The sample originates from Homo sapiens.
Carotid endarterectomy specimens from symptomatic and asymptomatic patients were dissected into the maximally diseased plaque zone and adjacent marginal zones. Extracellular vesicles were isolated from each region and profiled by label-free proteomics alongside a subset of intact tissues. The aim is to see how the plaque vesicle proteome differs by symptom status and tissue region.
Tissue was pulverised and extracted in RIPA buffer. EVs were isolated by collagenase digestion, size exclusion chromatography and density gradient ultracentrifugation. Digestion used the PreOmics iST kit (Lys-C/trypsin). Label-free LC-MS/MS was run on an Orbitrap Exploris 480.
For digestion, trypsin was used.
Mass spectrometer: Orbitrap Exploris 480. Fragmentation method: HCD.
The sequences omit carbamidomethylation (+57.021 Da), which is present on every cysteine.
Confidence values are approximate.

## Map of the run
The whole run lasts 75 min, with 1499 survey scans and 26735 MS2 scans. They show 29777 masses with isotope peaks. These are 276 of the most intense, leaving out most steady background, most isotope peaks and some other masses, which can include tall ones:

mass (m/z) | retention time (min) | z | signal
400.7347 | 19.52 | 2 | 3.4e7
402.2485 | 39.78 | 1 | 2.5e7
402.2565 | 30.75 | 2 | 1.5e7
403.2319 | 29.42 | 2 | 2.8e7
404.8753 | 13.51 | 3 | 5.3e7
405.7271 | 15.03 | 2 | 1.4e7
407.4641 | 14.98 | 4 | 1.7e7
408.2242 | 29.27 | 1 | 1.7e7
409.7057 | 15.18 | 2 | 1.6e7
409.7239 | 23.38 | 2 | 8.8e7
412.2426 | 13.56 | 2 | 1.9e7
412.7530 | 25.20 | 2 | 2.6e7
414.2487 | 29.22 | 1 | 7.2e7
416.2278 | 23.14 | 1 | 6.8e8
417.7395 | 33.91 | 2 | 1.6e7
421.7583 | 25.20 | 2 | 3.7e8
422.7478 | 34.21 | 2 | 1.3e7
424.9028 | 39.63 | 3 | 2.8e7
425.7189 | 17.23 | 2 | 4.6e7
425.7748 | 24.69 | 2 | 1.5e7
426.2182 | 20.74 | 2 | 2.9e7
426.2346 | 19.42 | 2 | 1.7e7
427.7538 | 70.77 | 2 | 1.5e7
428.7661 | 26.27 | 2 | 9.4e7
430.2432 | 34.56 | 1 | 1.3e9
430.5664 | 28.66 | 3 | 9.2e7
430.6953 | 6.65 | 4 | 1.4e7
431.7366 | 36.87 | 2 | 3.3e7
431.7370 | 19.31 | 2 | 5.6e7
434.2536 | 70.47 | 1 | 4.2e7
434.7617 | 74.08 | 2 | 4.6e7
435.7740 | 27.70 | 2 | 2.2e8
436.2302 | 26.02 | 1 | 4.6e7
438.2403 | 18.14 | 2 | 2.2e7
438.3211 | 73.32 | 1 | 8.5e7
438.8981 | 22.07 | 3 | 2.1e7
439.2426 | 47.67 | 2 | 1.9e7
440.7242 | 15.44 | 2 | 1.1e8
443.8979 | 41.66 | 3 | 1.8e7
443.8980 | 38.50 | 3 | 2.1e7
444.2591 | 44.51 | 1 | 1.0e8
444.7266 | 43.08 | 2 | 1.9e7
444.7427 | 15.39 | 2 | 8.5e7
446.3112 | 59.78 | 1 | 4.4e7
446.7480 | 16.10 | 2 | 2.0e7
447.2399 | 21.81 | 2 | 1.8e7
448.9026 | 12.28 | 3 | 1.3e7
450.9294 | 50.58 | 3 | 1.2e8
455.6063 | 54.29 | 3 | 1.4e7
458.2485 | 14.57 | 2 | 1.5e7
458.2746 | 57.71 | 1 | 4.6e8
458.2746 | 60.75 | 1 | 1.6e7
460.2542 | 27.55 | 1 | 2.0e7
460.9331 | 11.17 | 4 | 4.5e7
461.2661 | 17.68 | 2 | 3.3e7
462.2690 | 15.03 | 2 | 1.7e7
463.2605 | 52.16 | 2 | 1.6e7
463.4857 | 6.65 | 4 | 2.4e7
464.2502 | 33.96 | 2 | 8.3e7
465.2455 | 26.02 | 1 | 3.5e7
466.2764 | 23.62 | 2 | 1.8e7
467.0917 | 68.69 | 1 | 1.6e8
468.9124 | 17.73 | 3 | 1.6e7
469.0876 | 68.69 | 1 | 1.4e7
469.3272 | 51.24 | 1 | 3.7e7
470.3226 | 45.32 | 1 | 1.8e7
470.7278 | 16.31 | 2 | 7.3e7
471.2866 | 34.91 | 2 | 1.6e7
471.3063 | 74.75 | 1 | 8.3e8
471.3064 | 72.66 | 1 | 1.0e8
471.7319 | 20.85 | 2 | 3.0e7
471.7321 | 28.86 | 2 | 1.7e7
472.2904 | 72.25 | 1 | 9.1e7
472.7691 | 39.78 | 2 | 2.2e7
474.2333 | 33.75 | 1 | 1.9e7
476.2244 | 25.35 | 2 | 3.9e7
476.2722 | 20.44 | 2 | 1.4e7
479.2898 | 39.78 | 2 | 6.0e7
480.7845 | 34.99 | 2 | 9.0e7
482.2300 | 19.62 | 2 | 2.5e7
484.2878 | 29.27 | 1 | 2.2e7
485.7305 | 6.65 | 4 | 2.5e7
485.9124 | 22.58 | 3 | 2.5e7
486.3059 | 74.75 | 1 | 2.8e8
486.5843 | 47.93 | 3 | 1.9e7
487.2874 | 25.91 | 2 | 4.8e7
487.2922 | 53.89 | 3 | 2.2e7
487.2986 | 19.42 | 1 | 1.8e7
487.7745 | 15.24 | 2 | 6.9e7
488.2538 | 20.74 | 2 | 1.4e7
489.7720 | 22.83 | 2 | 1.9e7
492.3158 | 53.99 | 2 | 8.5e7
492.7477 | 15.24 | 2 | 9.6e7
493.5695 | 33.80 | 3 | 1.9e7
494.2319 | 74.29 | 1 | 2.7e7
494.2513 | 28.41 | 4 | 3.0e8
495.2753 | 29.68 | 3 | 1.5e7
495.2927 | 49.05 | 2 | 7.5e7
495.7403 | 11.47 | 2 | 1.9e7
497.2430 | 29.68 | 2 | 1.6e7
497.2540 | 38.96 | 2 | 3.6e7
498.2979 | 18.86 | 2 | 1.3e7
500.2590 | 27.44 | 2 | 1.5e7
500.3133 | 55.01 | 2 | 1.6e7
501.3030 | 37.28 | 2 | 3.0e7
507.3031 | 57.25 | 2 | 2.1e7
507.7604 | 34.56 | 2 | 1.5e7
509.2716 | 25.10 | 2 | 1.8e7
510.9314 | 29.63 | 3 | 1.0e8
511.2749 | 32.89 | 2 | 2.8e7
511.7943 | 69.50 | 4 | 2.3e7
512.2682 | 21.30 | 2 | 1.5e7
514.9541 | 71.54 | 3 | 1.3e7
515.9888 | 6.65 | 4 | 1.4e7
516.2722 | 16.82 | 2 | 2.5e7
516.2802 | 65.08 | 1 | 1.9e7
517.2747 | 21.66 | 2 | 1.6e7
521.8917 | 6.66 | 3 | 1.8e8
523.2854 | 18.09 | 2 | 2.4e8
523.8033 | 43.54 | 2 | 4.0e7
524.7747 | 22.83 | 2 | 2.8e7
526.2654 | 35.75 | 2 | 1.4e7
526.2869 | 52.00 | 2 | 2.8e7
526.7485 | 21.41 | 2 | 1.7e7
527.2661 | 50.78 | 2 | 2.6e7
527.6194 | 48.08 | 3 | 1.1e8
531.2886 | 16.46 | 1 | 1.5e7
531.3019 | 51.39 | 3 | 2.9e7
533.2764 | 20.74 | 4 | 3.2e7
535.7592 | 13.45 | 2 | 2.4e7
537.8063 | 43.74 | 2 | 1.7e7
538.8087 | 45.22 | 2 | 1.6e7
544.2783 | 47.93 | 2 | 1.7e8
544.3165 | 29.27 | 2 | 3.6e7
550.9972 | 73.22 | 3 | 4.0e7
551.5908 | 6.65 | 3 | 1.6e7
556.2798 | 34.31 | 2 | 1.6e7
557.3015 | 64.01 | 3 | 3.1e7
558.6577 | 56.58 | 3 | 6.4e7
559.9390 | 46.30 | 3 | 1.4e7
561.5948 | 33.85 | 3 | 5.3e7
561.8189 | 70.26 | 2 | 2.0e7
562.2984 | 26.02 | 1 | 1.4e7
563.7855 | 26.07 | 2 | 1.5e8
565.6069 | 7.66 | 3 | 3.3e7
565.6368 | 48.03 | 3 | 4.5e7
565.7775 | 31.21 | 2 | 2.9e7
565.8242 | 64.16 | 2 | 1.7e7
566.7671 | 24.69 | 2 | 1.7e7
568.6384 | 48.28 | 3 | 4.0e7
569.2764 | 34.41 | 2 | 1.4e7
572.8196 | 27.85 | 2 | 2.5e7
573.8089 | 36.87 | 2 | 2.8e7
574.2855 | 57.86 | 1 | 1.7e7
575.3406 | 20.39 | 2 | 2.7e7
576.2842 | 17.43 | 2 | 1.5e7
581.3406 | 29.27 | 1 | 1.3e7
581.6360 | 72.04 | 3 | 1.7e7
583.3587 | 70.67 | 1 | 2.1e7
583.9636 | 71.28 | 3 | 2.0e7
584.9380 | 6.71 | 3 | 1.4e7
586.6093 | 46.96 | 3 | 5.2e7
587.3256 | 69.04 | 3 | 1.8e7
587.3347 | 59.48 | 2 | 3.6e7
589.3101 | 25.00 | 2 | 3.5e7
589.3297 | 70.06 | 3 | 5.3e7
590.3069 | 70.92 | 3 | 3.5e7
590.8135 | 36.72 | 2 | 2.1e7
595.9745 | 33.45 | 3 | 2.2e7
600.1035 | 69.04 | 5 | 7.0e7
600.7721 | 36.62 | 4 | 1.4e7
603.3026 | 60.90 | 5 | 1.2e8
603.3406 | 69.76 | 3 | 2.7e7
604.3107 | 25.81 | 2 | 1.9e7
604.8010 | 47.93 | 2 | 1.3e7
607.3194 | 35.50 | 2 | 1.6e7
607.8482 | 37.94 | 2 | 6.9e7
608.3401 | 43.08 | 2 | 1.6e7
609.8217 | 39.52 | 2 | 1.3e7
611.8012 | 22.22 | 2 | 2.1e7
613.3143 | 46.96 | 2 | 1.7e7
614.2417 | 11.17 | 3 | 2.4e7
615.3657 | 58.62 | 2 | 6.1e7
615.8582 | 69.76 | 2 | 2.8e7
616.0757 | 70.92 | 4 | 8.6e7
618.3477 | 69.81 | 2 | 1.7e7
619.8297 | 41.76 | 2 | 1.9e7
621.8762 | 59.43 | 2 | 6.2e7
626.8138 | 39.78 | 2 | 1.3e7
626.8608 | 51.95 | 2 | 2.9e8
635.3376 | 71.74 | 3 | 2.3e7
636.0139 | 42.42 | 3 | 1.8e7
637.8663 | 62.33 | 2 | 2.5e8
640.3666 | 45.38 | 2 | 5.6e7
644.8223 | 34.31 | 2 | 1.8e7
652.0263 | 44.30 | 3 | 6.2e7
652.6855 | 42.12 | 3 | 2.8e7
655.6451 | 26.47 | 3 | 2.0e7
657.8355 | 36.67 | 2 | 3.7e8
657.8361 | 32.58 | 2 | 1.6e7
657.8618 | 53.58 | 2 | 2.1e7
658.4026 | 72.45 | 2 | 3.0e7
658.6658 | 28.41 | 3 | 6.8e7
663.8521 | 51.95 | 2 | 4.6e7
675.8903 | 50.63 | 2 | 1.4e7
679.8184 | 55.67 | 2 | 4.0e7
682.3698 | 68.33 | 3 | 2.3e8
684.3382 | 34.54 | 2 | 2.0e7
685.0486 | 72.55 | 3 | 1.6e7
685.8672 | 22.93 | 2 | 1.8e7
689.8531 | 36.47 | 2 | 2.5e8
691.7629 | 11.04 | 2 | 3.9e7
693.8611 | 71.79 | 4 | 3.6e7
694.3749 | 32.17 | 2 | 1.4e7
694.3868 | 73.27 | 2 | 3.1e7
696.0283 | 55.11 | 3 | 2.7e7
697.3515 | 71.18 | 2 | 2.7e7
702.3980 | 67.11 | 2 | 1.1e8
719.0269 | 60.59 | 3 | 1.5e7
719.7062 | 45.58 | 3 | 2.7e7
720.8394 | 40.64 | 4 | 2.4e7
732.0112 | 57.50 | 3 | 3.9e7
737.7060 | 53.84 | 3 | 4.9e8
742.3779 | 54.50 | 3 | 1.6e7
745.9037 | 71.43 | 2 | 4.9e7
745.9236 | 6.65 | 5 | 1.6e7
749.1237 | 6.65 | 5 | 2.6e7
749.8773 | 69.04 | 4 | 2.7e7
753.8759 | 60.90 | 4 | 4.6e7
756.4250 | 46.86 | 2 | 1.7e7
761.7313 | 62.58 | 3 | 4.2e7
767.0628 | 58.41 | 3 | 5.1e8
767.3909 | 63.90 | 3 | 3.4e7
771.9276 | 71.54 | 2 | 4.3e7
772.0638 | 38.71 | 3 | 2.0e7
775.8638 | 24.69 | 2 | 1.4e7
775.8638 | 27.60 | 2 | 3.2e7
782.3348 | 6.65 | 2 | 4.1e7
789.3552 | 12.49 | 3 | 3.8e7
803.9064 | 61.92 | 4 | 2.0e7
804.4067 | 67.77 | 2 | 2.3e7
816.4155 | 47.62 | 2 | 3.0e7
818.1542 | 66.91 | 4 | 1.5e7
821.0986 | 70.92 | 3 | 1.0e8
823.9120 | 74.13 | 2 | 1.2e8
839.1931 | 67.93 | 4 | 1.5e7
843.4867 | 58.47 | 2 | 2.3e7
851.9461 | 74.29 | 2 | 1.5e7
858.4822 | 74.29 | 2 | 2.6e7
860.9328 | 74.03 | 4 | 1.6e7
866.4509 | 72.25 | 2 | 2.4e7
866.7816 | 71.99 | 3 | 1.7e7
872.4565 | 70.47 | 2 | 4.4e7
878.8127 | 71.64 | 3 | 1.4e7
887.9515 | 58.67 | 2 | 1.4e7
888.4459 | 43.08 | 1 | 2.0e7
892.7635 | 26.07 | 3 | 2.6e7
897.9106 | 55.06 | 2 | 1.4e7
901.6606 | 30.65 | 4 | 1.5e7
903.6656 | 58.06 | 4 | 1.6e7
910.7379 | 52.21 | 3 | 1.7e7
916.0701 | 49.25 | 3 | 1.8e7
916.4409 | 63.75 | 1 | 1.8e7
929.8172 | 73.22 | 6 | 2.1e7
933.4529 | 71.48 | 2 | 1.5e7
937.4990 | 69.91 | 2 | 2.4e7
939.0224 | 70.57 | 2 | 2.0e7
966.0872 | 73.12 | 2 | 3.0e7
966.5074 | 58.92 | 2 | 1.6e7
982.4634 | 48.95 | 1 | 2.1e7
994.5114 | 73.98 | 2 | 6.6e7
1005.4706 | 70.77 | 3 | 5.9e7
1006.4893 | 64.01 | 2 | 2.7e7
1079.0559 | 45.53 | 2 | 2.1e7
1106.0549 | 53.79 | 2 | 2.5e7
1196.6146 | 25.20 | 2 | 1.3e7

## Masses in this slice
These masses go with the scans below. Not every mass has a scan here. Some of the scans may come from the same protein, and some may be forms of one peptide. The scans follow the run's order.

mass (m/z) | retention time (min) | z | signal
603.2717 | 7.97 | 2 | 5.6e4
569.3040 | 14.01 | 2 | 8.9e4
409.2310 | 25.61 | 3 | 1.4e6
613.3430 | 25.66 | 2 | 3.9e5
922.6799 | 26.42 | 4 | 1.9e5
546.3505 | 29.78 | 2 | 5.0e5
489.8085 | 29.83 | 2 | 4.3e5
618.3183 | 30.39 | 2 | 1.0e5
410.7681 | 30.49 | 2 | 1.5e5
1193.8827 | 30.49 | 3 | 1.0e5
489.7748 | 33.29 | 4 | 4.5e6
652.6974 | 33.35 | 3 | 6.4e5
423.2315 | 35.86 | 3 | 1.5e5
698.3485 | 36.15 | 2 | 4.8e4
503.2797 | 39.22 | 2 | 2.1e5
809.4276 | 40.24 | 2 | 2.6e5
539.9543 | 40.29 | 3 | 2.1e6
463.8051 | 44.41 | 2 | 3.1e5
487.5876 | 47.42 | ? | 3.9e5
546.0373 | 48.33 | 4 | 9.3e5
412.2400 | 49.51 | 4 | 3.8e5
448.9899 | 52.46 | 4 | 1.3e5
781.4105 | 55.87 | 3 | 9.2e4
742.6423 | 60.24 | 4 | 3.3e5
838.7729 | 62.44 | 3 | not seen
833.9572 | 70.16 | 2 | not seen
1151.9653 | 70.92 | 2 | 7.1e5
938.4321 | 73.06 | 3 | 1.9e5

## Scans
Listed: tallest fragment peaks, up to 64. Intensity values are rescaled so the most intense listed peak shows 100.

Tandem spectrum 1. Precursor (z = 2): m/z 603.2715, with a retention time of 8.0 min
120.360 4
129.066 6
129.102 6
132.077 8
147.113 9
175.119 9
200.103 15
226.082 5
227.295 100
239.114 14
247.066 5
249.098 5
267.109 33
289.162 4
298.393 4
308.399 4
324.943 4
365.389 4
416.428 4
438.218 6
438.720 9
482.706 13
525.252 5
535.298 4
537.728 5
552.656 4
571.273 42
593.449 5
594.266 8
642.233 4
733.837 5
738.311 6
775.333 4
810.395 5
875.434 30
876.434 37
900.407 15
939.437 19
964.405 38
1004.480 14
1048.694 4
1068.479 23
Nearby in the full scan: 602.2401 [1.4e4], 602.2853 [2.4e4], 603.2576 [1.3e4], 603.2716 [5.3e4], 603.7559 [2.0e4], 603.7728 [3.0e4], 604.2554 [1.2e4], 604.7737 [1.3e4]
Sequences that fit:
1. HEEQM[+15.9949]FVNR, probability 99%
Peaks accounted for:
175.119 y1
289.162 y2
535.298 y4
810.395 y6
939.437 y7
1068.479 y8
267.109 b2
875.434 y7-CH4SO
1004.480 y8-CH4SO
249.098 b2-H2O
239.114 a2
571.273 precursor-CH4SO^2
594.266 precursor-H2O^2

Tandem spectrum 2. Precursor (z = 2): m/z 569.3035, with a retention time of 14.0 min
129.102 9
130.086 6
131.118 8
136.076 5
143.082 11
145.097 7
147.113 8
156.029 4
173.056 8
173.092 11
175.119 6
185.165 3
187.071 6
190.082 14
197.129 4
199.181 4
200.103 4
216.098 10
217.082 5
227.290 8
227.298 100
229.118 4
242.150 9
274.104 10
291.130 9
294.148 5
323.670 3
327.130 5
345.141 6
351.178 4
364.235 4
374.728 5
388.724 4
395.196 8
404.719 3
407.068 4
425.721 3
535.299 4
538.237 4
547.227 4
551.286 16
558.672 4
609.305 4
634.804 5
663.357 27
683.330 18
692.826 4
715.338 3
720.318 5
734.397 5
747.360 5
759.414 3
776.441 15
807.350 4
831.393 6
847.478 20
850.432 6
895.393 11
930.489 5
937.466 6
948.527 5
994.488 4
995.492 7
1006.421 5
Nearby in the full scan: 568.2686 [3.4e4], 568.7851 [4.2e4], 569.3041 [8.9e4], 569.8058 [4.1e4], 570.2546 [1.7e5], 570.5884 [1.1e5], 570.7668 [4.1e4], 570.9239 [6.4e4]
Sequences that fit:
1. IIHGNQIATNG, probability 99%
Peaks accounted for:
190.082 y2
291.130 y3
364.235 b3
535.299 b5
663.357 b6
776.441 b7
388.724 b7^2
847.478 b8
948.527 b9
173.056 y2-NH3
274.104 y3-NH3
345.141 y4-NH3
323.670 b6-NH3^2
759.414 b7-NH3
199.181 a2

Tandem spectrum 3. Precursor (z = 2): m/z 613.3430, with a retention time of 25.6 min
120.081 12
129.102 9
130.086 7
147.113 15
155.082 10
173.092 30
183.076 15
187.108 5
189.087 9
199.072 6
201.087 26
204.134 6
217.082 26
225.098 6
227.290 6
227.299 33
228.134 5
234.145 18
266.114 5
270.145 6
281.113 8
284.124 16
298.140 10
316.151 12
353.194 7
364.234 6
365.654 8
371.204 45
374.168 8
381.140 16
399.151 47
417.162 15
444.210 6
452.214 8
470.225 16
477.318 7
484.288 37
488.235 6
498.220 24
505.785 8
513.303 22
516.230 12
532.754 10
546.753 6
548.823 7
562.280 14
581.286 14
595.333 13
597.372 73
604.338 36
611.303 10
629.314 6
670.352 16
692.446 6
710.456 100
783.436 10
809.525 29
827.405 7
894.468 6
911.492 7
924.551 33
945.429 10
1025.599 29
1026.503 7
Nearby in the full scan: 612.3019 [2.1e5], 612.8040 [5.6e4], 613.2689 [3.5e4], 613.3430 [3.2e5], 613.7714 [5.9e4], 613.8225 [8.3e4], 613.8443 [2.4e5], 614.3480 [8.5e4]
Sequences that fit:
1. EATDVIIIHSK, probability 99%
Peaks accounted for:
147.113 y1
234.145 y2
371.204 y3
484.288 y4
597.372 y5
710.456 y6
809.525 y7
924.551 y8
1025.599 y9
513.303 y9^2
548.823 y10^2
201.087 b2
417.162 b4
516.230 b5
629.314 b6
129.102 y1-H2O
130.086 y1-NH3
353.194 y3-H2O
692.446 y6-H2O
183.076 b2-H2O
284.124 b3-H2O
399.151 b4-H2O
498.220 b5-H2O
611.303 b6-H2O
173.092 a2
488.235 a5
604.338 precursor-H2O^2
225.098 int. HS
364.234 int. IIH
477.318 int. IIIH
Probable second peptide in the scan: DTVQIHDITGK (2+), giving y2 204.134, b2 217.082, b3 316.151, b4 444.210, y6 670.352, y7 783.436, y8 911.492

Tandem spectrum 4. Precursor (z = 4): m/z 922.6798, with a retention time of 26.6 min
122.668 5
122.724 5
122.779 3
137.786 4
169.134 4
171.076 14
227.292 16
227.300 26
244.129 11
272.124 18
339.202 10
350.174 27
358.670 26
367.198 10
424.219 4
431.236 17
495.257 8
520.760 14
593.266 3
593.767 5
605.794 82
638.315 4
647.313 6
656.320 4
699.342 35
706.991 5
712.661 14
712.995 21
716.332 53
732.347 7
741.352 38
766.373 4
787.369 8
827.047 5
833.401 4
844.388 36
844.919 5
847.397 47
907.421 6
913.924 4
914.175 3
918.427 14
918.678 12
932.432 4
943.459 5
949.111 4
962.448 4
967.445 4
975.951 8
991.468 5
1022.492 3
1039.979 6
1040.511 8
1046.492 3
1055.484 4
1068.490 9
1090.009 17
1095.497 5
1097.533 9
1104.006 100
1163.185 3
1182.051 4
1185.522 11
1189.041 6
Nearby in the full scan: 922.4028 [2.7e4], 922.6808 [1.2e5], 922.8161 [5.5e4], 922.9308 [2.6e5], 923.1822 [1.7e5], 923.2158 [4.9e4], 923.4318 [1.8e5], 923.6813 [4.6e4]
Sequences that fit:
1. DGAVGERGDRGDP[+15.9949]GPAGLP[+15.9949]GSQGAP[+15.9949]GTP[+15.9949]GPVGAP[+15.9949]GDAGQR, probability 35%
2. something else, probability 65%
Peaks accounted for:
431.236 y4
716.332 y7
358.670 y7^2
787.369 y8
844.388 y9
943.459 y10
1040.511 y11
520.760 y11^2
1097.533 y12
605.794 y13^2
656.320 y14^2
741.352 y16^2
1185.522 b12
593.266 b12^2
847.397 b18^2
932.432 b20^2
975.951 b21^2
1039.979 b22^2
1068.490 b23^2
712.661 b23^3
1104.006 b24^2
1189.041 b26^2
991.468 b33^3
1022.492 y11-H2O
647.313 y14-H2O^2
732.347 y16-H2O^2
1095.497 b24-NH3^2
918.427 precursor-NH3^4
171.076 int. P[+15.9949]G
272.124 int. P[+15.9949]GT
339.202 int. PAGL
367.198 int. P[+15.9949]GPV
424.219 int. P[+15.9949]GPVG
495.257 int. P[+15.9949]GPVGA
712.995 b23^3 M+1
918.678 precursor-NH3^4 M+1

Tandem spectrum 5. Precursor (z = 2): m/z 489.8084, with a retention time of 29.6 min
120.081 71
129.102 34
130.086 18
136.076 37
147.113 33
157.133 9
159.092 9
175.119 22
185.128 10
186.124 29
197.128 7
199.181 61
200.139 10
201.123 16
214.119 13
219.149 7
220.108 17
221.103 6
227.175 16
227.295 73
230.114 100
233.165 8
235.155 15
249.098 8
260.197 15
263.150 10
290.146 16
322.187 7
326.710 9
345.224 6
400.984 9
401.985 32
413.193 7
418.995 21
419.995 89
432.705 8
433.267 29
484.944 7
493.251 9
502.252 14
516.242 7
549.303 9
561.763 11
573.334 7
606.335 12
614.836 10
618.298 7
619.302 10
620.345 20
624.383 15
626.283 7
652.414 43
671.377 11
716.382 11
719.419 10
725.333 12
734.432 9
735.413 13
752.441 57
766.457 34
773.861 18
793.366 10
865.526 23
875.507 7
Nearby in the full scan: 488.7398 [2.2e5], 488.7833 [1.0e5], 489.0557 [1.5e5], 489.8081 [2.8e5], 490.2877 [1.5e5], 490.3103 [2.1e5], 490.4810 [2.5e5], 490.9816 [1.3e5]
Sequences that fit:
1. ILQNHILK, probability 99%
Peaks accounted for:
147.113 y1
260.197 y2
624.383 y5
752.441 y6
865.526 y7
433.267 y7^2
227.175 b2
606.335 b5
719.419 b6
129.102 y1-H2O
130.086 y1-NH3
735.413 y6-NH3
199.181 a2
493.251 int. LQNH

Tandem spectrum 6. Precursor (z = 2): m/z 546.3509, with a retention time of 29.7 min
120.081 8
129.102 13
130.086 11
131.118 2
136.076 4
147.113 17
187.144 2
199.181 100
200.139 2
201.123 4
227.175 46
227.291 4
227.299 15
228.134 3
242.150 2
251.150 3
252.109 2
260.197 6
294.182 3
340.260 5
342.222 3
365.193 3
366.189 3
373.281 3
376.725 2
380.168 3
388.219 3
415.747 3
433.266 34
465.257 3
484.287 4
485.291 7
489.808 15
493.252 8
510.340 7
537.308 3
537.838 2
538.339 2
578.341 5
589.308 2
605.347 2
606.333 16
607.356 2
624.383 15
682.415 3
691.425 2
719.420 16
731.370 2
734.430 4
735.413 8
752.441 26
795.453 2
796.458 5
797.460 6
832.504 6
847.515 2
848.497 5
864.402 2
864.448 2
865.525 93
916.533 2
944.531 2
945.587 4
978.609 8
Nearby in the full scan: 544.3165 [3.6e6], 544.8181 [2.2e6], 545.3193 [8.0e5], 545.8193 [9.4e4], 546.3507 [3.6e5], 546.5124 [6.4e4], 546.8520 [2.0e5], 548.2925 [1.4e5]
Relative to scan 5, the neutral mass is about 113.09 Da heavier. The peaks in common include scan 5's b2, y1, y2, y5, y6, y7 and y7^2. Moved by the same mass: scan 5's b5 to 719.420 (b6 here), b6 to 832.504 (b7 here).
Sequences that fit:
1. LILQNHILK, probability 99%
Peaks accounted for:
147.113 y1
260.197 y2
373.281 y3
510.340 y4
624.383 y5
752.441 y6
376.725 y6^2
865.525 y7
433.266 y7^2
978.609 y8
489.808 y8^2
227.175 b2
340.260 b3
719.420 b6
832.504 b7
945.587 b8
129.102 y1-H2O
130.086 y1-NH3
607.356 y5-NH3
735.413 y6-NH3
848.497 y7-NH3
199.181 a2
691.425 a6
537.838 precursor-NH3^2
242.150 int. LQ
251.150 int. HI
252.109 int. NH
365.193 int. NHI
380.168 int. QNH
493.252 int. LQNH
538.339 precursor-NH3^2 M+1

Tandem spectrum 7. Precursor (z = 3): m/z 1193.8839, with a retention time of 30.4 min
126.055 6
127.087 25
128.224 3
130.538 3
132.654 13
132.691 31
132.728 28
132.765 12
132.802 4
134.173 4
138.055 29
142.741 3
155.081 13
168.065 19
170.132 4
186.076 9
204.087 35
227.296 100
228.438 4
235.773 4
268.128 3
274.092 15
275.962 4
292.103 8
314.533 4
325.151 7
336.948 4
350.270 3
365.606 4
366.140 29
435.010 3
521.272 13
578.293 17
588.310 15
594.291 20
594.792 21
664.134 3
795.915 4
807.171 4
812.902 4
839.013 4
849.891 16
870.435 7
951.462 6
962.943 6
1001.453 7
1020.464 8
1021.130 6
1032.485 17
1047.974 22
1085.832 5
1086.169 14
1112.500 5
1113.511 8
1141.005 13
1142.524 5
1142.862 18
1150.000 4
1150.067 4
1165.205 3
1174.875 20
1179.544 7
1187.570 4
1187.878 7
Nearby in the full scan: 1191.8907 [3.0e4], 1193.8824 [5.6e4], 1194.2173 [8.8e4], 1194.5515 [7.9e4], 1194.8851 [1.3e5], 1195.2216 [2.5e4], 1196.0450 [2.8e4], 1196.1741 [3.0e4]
Sequences that fit:
1. GPP[+15.9949]GPVGPP[+15.9949]GSNGPVGEP[+15.9949]GPEGPAGNDGTP[+15.9949]GRDGAVGER, probability 35%
2. something else, probability 65%
Peaks accounted for:
588.310 y6
1187.570 y12
594.291 y12^2
849.891 y18^2
962.943 y20^2
1047.974 y22^2
1112.500 y23^2
1141.005 y24^2
1142.524 y37^3
1174.875 y38^3
155.081 b2
268.128 b3
325.151 b4
521.272 b6
578.293 b7
127.087 a2
1187.878 precursor-H2O^3
594.792 y12^2 M+1
1142.862 y37^3 M+1

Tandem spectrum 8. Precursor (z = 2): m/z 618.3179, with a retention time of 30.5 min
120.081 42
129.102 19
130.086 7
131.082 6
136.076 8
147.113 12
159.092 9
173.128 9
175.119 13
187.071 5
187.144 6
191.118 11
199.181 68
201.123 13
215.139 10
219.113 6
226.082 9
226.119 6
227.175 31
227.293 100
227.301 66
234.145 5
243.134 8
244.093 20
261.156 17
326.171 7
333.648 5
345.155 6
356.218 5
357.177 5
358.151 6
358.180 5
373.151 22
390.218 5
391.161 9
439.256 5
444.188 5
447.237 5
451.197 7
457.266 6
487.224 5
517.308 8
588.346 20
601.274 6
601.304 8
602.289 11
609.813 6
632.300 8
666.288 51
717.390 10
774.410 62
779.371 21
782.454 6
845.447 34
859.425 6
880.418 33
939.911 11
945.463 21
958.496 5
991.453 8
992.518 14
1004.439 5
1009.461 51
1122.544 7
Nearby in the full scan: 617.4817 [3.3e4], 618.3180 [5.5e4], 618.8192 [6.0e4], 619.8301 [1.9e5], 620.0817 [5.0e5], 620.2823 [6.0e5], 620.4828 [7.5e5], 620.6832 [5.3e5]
Sequences that fit:
1. LLETLSQM[+15.9949]ER, probability 99%
Peaks accounted for:
175.119 y1
451.197 y3
666.288 y5
333.648 y5^2
779.371 y6
880.418 y7
1009.461 y8
1122.544 y9
227.175 b2
356.218 b3
457.266 b4
602.289 y5-CH4SO
945.463 y8-CH4SO
991.453 y8-H2O
439.256 b4-H2O
199.181 a2

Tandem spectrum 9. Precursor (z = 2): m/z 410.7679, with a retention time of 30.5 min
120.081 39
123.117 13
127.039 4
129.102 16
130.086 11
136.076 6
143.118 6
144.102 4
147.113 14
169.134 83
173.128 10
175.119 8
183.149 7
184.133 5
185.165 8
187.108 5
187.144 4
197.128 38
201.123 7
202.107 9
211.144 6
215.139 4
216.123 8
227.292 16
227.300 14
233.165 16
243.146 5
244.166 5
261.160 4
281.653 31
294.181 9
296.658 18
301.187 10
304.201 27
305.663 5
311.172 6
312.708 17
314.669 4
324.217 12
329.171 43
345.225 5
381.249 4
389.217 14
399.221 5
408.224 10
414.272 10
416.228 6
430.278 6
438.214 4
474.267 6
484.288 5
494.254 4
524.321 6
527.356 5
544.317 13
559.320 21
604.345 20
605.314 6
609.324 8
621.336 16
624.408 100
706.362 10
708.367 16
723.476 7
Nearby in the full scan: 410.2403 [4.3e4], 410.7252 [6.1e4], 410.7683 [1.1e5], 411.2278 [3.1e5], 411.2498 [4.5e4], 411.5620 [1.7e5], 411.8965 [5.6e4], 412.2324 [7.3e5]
Sequences that fit:
1. PVPLIGPK, probability 99%
Peaks accounted for:
147.113 y1
244.166 y2
301.187 y3
414.272 y4
527.356 y5
624.408 y6
312.708 y6^2
723.476 y7
197.128 b2
294.181 b3
129.102 y1-H2O
130.086 y1-NH3
169.134 a2
381.249 int. PLIG

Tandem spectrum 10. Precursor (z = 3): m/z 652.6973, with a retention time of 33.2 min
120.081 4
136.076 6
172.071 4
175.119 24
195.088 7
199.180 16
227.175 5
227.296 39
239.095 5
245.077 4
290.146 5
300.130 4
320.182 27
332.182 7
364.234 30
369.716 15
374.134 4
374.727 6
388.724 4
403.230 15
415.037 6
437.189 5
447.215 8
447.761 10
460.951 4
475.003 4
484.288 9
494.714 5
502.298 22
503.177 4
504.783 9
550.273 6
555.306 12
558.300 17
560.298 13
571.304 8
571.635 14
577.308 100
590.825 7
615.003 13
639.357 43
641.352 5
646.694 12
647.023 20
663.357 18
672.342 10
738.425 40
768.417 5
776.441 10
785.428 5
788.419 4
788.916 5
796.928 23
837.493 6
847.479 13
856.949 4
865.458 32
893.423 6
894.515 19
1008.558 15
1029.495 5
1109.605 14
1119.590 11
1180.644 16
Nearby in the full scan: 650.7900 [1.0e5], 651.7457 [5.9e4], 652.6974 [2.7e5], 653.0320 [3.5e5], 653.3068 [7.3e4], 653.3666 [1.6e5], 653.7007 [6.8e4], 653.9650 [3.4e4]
Relative to scan 2, the neutral mass is about 818.48 Da heavier. The peaks in common include scan 2's b3, b6, b7, b7^2 and b8. Moved by the same mass: scan 2's y2 to 1008.558 (y9 here), y3 to 1109.605 (y10 here).
Sequences that fit:
1. IIHGNQIATNGVVHVIDR, probability 99%
Peaks accounted for:
175.119 y1
290.146 y2
403.230 y3
502.298 y4
639.357 y5
320.182 y5^2
738.425 y6
369.716 y6^2
837.493 y7
894.515 y8
447.761 y8^2
1008.558 y9
504.783 y9^2
1109.605 y10
555.306 y10^2
1180.644 y11
590.825 y11^2
768.417 y14^2
796.928 y15^2
865.458 y16^2
577.308 y16^3
615.003 y17^3
227.175 b2
364.234 b3
663.357 b6
332.182 b6^2
776.441 b7
388.724 b7^2
847.479 b8
1119.590 b11
560.298 b11^2
484.288 y4-H2O
788.419 y15-NH3^2
856.949 y16-NH3^2
199.180 a2
646.694 precursor-H2O^3
647.023 precursor-NH3^3
172.071 int. GN
195.088 int. HG
300.130 int. GNQ
437.189 int. HGNQ
788.916 y15-NH3^2 M+1
Probable second peptide in the scan: EFDELNPSAQR (2+), giving y5 558.300, y6 672.342, y7 785.428, y9 1029.495

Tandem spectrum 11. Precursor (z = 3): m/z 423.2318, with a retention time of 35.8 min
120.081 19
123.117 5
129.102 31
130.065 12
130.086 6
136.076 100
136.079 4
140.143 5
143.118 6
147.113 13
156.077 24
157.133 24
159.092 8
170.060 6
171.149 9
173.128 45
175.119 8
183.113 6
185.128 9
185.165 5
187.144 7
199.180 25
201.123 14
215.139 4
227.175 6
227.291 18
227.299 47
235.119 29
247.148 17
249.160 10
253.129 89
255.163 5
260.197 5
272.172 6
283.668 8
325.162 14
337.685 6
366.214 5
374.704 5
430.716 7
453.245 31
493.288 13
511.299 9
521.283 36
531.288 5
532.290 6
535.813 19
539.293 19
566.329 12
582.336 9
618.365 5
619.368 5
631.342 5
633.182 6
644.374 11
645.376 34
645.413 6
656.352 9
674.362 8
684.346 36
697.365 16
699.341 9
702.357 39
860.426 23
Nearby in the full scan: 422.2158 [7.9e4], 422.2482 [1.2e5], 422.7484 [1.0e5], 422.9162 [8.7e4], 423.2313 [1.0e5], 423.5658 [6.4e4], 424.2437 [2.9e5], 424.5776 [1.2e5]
Sequences that fit:
1. EGRPVYISLPH, probability 99%
Peaks accounted for:
156.077 y1
253.129 y2
366.214 y3
453.245 y4
566.329 y5
283.668 y5^2
539.293 b5
702.357 b6
235.119 y2-H2O
325.162 b3-H2O
521.283 b5-H2O
684.346 b6-H2O
511.299 a5
674.362 a6
136.076 immonium Y

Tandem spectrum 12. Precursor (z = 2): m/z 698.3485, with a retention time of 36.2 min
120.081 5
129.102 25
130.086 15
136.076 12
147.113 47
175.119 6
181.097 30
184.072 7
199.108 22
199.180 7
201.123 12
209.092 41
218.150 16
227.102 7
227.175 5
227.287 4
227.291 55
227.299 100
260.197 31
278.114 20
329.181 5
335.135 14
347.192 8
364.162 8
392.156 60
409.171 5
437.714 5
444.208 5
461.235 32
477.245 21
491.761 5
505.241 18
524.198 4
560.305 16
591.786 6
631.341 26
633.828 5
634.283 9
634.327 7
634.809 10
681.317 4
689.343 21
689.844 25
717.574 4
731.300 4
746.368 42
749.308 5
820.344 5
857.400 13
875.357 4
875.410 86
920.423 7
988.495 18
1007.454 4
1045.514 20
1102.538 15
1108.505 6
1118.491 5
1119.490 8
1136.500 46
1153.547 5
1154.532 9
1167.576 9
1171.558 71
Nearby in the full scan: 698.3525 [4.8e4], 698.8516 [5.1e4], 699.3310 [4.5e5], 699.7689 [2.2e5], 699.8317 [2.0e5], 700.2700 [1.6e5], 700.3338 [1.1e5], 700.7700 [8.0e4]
Sequences that fit:
1. EVADRWYSEIK, probability 99%
Peaks accounted for:
147.113 y1
260.197 y2
1167.576 y9
633.828 y10^2
920.423 b7
1007.454 b8
1136.500 b9
129.102 y1-H2O
130.086 y1-NH3
1118.491 b9-H2O
201.123 a2
1108.505 a9
689.343 precursor-H2O^2
136.076 immonium Y
634.327 y10^2 M+1
689.844 precursor-H2O^2 M+1

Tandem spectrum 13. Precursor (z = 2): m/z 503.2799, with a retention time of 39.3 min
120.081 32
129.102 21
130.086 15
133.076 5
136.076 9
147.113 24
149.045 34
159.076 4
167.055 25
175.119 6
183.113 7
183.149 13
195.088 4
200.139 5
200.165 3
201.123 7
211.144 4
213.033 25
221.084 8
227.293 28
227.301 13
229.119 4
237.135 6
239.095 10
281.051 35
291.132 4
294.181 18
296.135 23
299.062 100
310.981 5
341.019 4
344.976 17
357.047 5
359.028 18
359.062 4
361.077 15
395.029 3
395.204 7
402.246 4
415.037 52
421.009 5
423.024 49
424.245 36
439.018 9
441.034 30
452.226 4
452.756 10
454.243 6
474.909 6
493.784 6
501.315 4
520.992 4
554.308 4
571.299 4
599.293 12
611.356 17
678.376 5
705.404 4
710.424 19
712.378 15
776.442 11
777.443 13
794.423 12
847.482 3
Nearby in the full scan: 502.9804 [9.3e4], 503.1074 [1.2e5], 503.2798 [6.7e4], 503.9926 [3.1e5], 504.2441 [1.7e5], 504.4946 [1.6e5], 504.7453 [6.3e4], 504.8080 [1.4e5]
Sequences that fit:
1. TGHVGFIFK, probability 99%
Peaks accounted for:
147.113 y1
294.181 y2
611.356 y5
710.424 y6
847.482 y7
424.245 y7^2
452.756 y8^2
159.076 b2
296.135 b3
395.204 b4
452.226 b5
599.293 b6
712.378 b7
129.102 y1-H2O
130.086 y1-NH3
571.299 a6
120.081 immonium F

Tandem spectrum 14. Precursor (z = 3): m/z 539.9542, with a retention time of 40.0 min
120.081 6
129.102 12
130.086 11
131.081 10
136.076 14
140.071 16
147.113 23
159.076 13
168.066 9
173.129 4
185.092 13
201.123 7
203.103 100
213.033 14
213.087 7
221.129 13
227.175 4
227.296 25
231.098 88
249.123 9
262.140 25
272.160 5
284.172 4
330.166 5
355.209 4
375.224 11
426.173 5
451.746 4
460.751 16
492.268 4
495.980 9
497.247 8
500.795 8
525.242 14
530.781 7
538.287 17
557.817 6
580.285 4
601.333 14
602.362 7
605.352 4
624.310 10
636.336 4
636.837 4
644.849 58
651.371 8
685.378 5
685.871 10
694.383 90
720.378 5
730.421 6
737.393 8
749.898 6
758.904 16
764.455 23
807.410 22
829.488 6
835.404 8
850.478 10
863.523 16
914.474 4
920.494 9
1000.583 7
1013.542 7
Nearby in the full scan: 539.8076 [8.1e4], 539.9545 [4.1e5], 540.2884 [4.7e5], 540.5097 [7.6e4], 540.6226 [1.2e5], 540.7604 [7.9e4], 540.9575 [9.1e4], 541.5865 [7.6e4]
Sequences that fit:
1. TEVSSNHVLIYLDK, probability 99%
Peaks accounted for:
147.113 y1
262.140 y2
375.224 y3
538.287 y4
651.371 y5
764.455 y6
863.523 y7
1000.583 y8
500.795 y8^2
557.817 y9^2
601.333 y10^2
644.849 y11^2
694.383 y12^2
758.904 y13^2
231.098 b2
330.166 b3
129.102 y1-H2O
130.086 y1-NH3
636.336 y11-NH3^2
685.378 y12-H2O^2
685.871 y12-NH3^2
749.898 y13-H2O^2
213.087 b2-H2O
203.103 a2
227.175 int. LI
426.173 int. SSNH
136.076 immonium Y
636.837 y11-NH3^2 M+1

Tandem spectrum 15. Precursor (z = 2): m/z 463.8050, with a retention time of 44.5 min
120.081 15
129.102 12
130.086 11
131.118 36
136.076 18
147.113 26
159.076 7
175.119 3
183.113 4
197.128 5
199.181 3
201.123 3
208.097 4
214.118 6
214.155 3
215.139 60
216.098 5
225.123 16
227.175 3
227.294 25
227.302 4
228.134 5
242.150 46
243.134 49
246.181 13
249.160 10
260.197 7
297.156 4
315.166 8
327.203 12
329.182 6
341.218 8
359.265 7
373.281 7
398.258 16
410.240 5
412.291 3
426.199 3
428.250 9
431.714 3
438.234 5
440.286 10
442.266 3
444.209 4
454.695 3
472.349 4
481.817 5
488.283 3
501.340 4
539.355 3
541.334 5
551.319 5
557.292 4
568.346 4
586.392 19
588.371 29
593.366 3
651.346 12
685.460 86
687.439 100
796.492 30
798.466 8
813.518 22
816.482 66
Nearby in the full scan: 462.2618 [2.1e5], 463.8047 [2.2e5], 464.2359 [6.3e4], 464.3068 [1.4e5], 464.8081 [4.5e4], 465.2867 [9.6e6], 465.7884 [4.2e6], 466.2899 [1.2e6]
Sequences that fit:
1. LQVNLLVK, probability 99%
Peaks accounted for:
147.113 y1
246.181 y2
359.265 y3
472.349 y4
586.392 y5
685.460 y6
813.518 y7
242.150 b2
341.218 b3
568.346 b5
129.102 y1-H2O
130.086 y1-NH3
796.492 y7-NH3
225.123 b2-NH3
438.234 b4-NH3
551.319 b5-NH3
214.155 a2
327.203 int. VNL
440.286 int. VNLL

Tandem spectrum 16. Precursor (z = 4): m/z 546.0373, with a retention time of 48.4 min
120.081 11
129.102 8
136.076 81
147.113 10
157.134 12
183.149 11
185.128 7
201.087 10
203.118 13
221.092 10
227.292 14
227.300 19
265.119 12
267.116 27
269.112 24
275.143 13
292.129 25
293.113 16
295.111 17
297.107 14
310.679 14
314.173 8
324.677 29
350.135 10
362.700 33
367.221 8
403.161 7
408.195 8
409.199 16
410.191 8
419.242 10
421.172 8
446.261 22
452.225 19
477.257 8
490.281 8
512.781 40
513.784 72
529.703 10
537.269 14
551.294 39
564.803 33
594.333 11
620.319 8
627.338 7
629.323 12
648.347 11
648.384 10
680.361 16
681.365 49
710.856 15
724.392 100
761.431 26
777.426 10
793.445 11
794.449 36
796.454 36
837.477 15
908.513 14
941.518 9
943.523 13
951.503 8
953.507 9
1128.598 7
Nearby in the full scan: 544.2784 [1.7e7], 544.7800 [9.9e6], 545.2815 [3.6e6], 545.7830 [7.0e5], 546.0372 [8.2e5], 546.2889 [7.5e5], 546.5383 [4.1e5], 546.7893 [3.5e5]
Sequences that fit:
1. VTHNVPIYEGYALPHAIMR, probability 99%
Peaks accounted for:
419.242 y3
490.281 y4
627.338 y5
314.173 y5^2
724.392 y6
362.700 y6^2
837.477 y7
908.513 y8
1128.598 y10
564.803 y10^2
629.323 y11^2
710.856 y12^2
452.225 b4
551.294 b5
648.347 b6
324.677 b6^2
761.431 b7
620.319 y11-H2O^2
292.129 int. GYA
350.135 int. YEG
421.172 int. EGYA
136.076 immonium Y

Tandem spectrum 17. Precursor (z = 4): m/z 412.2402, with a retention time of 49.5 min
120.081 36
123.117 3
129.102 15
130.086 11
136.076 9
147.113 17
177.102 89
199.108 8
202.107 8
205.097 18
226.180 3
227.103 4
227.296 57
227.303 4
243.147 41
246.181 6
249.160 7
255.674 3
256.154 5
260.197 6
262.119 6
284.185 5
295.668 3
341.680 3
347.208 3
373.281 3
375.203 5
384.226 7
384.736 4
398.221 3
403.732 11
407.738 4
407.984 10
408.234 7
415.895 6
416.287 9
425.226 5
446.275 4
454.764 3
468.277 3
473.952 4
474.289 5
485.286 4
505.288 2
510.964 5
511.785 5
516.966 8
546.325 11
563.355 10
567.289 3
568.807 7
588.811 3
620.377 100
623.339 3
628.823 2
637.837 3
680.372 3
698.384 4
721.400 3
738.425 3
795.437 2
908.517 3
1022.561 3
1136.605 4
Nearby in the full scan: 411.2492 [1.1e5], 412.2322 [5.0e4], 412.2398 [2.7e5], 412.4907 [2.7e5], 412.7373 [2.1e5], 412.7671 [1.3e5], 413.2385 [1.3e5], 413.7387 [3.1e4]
Sequences that fit: no peptide assigned

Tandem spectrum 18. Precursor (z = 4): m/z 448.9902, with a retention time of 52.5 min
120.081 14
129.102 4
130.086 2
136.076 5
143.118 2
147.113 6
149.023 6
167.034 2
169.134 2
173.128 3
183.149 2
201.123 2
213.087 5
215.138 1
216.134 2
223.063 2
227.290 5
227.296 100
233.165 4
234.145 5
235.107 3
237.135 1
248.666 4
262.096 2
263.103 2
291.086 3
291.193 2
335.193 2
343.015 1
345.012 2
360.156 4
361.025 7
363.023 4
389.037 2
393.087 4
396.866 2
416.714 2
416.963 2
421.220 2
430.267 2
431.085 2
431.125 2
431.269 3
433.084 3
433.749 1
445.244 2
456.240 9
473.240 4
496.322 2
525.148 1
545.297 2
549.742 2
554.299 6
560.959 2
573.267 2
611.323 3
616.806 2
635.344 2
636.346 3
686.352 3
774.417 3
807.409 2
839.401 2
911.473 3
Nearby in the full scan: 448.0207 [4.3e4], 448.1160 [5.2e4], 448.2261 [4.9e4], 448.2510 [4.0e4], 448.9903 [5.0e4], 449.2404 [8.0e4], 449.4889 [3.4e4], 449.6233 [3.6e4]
Sequences that fit:
1. LPDFVNPVHYDLHVK, probability 99%
Peaks accounted for:
147.113 y1
496.322 y4
248.666 y4^2
774.417 y6
911.473 y7
456.240 y7^2
554.299 y9^2
611.323 y10^2
473.240 b4
686.352 b6
129.102 y1-H2O
130.086 y1-NH3
545.297 y9-H2O^2
183.149 a2
445.244 a4
360.156 int. PDF
573.267 int. PDFVN
120.081 immonium F
136.076 immonium Y

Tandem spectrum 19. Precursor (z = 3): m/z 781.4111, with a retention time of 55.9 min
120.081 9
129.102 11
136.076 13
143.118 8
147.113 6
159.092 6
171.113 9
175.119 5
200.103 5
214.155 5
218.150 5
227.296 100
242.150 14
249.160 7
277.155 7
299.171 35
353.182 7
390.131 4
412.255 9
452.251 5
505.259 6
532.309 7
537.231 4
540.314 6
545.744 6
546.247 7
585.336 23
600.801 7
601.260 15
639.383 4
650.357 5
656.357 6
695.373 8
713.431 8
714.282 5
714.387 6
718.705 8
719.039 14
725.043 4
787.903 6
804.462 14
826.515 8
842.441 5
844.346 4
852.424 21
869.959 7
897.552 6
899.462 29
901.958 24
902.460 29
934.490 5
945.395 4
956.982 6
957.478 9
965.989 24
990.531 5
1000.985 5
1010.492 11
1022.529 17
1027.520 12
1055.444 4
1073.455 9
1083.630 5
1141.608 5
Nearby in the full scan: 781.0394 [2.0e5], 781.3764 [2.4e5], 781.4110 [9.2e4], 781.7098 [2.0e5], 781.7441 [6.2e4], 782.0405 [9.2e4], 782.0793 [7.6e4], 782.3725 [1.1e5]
Sequences that fit:
1. VAQLQVEM[+15.9949]GASEWALKPELAR, probability 99%
Peaks accounted for:
175.119 y1
585.336 y5
713.431 y6
826.515 y7
897.552 y8
1083.630 y9
650.357 y11^2
714.387 y13^2
787.903 y14^2
852.424 y15^2
901.958 y16^2
965.989 y17^2
1022.529 y18^2
171.113 b2
299.171 b3
412.255 b4
540.314 b5
639.383 b6
869.959 y16-CH4SO^2
956.982 y17-H2O^2
957.478 y17-NH3^2
990.531 y18-CH4SO^2
143.118 a2
159.092 immonium W
902.460 y16^2 M+1

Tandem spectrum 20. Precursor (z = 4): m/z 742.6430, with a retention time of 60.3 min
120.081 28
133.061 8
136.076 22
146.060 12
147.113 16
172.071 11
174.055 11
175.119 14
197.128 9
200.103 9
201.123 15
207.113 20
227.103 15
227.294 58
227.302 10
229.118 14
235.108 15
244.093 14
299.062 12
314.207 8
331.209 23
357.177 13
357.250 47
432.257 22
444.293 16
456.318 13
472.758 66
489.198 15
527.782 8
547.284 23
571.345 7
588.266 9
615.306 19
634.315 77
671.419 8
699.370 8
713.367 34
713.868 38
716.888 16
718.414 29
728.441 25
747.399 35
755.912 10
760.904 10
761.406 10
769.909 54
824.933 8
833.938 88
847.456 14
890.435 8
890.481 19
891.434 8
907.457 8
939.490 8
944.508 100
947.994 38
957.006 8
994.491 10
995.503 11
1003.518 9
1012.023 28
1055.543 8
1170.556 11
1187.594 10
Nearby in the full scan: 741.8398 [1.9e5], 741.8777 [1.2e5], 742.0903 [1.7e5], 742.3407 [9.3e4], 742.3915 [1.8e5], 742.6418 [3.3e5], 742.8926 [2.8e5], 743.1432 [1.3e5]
Sequences that fit:
1. AYLGPHPASPHTPVIQIDQPEFDVPLK isolated at M+1, probability 99%
Peaks accounted for:
147.113 y1
357.250 y3
456.318 y4
571.345 y5
718.414 y6
847.456 y7
944.508 y8
472.758 y8^2
1187.594 y10
235.108 b2
615.306 b12^2
713.367 b14^2
769.909 b15^2
833.938 b16^2
890.481 b17^2
947.994 b18^2
1012.023 b19^2
1055.543 y9-NH3
527.782 y9-H2O^2
760.904 b15-H2O^2
824.933 b16-H2O^2
1003.518 b19-NH3^2
207.113 a2
197.128 int. PV
201.123 int. ID-CO
227.103 int. PE
229.118 int. ID
244.093 int. DQ
357.177 int. QID
489.198 int. PEFD
588.266 int. PEFDV
120.081 immonium F
136.076 immonium Y
713.868 b14^2 M+1
761.406 b15-H2O^2 M+1

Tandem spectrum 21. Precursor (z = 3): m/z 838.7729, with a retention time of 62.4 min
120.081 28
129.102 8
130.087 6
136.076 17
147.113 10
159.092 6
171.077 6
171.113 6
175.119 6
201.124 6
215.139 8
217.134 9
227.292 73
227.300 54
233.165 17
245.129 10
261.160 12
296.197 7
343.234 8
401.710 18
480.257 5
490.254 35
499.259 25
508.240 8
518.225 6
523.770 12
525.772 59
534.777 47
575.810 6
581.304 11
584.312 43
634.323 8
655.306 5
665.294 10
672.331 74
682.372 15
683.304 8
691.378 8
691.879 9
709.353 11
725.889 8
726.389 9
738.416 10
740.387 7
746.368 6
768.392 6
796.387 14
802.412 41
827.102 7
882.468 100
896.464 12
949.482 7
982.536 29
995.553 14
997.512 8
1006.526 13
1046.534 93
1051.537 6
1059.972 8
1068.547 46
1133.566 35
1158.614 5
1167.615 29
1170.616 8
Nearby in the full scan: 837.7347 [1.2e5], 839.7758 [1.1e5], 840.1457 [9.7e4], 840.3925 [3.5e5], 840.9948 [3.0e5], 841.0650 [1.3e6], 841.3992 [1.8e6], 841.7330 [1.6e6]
Sequences that fit:
1. LSAHATPAFTAVLTSPFPASGM[+15.9949]PVK, probability 95%
Peaks accounted for:
147.113 y1
343.234 y3
634.323 y6
802.412 y8
401.710 y8^2
949.482 y9
1046.534 y10
523.770 y10^2
1133.566 y11
201.124 b2
480.257 b5
581.304 b6
896.464 b9
997.512 b10
499.259 b10^2
1068.547 b11
534.777 b11^2
1167.615 b12
584.312 b12^2
691.378 b14^2
129.102 y1-H2O
130.087 y1-NH3
738.416 y8-CH4SO
982.536 y10-CH4SO
1170.616 y12-CH4SO
490.254 b10-H2O^2
525.772 b11-H2O^2
682.372 b14-H2O^2
725.889 b15-H2O^2
171.113 int. AV
215.139 int. LT
217.134 int. PF-CO
245.129 int. PF
120.081 immonium F
691.879 b14^2 M+1
726.389 b15-H2O^2 M+1

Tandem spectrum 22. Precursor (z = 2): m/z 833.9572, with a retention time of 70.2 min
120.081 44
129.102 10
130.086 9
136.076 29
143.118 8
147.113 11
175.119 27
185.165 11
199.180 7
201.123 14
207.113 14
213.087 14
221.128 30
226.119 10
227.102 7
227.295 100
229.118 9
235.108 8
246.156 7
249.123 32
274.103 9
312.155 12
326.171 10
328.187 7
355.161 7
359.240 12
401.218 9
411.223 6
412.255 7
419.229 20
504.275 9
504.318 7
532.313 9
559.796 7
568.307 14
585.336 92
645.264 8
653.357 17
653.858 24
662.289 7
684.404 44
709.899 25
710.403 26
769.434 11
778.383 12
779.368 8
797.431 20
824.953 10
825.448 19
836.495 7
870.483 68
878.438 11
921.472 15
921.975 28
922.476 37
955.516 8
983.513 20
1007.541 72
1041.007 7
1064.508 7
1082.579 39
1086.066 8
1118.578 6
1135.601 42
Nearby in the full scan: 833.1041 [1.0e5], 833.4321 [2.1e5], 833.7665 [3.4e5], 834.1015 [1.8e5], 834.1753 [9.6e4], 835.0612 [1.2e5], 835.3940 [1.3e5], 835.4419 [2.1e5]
Sequences that fit:
1. TFLGLQHWVPELAR, probability 99%
Peaks accounted for:
175.119 y1
246.156 y2
359.240 y3
585.336 y5
684.404 y6
870.483 y7
1007.541 y8
504.275 y8^2
1135.601 y9
568.307 y9^2
653.357 y11^2
709.899 y12^2
249.123 b2
419.229 b4
532.313 b5
797.431 b7
983.513 b8
1082.579 b9
1118.578 y9-NH3
559.796 y9-NH3^2
401.218 b4-H2O
221.128 a2
504.318 a5
769.434 a7
955.516 a8
824.953 precursor-H2O^2
825.448 precursor-NH3^2
227.102 int. PE
326.171 int. VPE
411.223 int. PELA
412.255 int. LGLQ
120.081 immonium F
653.858 y11^2 M+1
710.403 y12^2 M+1

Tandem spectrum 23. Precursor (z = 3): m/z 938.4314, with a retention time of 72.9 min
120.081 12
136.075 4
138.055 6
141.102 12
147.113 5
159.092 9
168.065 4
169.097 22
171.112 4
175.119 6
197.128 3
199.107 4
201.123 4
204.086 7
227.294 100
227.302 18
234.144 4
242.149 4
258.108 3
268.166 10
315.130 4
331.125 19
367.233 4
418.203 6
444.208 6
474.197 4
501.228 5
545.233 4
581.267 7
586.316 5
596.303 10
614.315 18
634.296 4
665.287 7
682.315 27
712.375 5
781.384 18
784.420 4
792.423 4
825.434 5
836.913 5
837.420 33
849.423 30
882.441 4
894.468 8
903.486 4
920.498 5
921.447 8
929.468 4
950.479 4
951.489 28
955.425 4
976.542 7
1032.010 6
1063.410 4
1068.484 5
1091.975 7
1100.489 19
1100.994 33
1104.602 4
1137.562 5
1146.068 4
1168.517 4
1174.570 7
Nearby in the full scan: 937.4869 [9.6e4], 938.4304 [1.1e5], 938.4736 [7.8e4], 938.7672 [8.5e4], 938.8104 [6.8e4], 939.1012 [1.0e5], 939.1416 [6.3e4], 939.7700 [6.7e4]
Sequences that fit:
1. SDQIGLPDFNAGAM[+15.9949]ENWGLVTYREN, probability 80%
2. SDQIGLP[+15.9949]DFNAGAMENWGLVTYREN, probability 10%
Peaks accounted for under the best match:
418.203 y3
581.267 y4
682.315 y5
781.384 y6
894.468 y7
951.489 y8
1137.562 y9
1100.489 y19^2
331.125 b3
444.208 b4
501.228 b5
614.315 b6
665.287 y5-NH3
1091.975 y19-NH3^2
596.303 b6-H2O
586.316 a6
268.166 int. GLP
474.197 int. PDFN
545.233 int. PDFNA
120.081 immonium F
136.075 immonium Y
159.092 immonium W
1100.994 y19^2 M+1

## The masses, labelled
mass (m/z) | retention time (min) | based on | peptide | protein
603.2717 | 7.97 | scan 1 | HEEQM[+15.9949]FVNR | VCAN
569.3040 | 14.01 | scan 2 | IIHGNQIATNG | POSTN
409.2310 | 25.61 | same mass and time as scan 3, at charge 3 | EATDVIIIHSK | ANPEP
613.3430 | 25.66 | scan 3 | EATDVIIIHSK | ANPEP
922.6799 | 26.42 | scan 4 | DGAVGERGDRGDP[+15.9949]GPAGLP[+15.9949]GSQGAP[+15.9949]GTP[+15.9949]GPVGAP[+15.9949]GDAGQR (only a guess) | COL5A2, if the peptide is right
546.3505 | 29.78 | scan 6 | LILQNHILK | POSTN
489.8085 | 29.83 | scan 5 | ILQNHILK | POSTN
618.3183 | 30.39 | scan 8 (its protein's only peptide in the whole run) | LLETLSQM[+15.9949]ER | TPCN1 (rests on one peptide)
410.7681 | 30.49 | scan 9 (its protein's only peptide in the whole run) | PVPLIGPK | SCCPDH (rests on one peptide)
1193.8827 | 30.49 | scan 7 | GPP[+15.9949]GPVGPP[+15.9949]GSNGPVGEP[+15.9949]GPEGPAGNDGTP[+15.9949]GRDGAVGER (only a guess) | COL5A2, if the peptide is right
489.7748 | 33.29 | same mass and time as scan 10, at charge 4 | IIHGNQIATNGVVHVIDR | POSTN
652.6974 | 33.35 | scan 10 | IIHGNQIATNGVVHVIDR | POSTN
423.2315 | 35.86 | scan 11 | EGRPVYISLPH | CD36
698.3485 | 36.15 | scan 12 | EVADRWYSEIK | GLIPR2
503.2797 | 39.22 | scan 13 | TGHVGFIFK | SDCBP
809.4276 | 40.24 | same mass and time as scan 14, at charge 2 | TEVSSNHVLIYLDK | A2M
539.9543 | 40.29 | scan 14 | TEVSSNHVLIYLDK | A2M
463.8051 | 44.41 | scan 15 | LQVNLLVK | CD36
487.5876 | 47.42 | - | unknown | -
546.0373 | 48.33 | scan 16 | VTHNVPIYEGYALPHAIMR | ACTA2 (or a close relative)
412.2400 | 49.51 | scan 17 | unknown | -
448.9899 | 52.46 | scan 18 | LPDFVNPVHYDLHVK | ENPEP
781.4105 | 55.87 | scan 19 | VAQLQVEM[+15.9949]GASEWALKPELAR | KEL
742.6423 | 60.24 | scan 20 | AYLGPHPASPHTPVIQIDQPEFDVPLK isolated at M+1 | KEL
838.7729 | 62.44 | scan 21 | LSAHATPAFTAVLTSPFPASGM[+15.9949]PVK | COL8A2
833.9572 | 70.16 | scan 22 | TFLGLQHWVPELAR | MFGE8
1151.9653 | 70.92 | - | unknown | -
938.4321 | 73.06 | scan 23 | SDQIGLPDFNAGAM[+15.9949]ENWGLVTYREN (site uncertain) | ANPEP

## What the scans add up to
- Scans 2, 5, 6 and 10: 4 peptides of Periostin (POSTN, Q15063). These scans cover residues 211-228 and 427-435 of its 836 residues.
- Scans 3 and 23: 2 peptides of Aminopeptidase N (ANPEP, P15144). These scans cover residues 115-125 and 341-365 of its 967 residues.
- Scans 11 and 15: 2 peptides of Platelet glycoprotein 4 (CD36, P16671). These scans cover residues 335-345 and 387-394 of its 472 residues.
- Scans 19 and 20: 2 peptides of Kell blood group glycoprotein (KEL, P23276). These scans cover residues 209-235 and 472-492 of its 732 residues.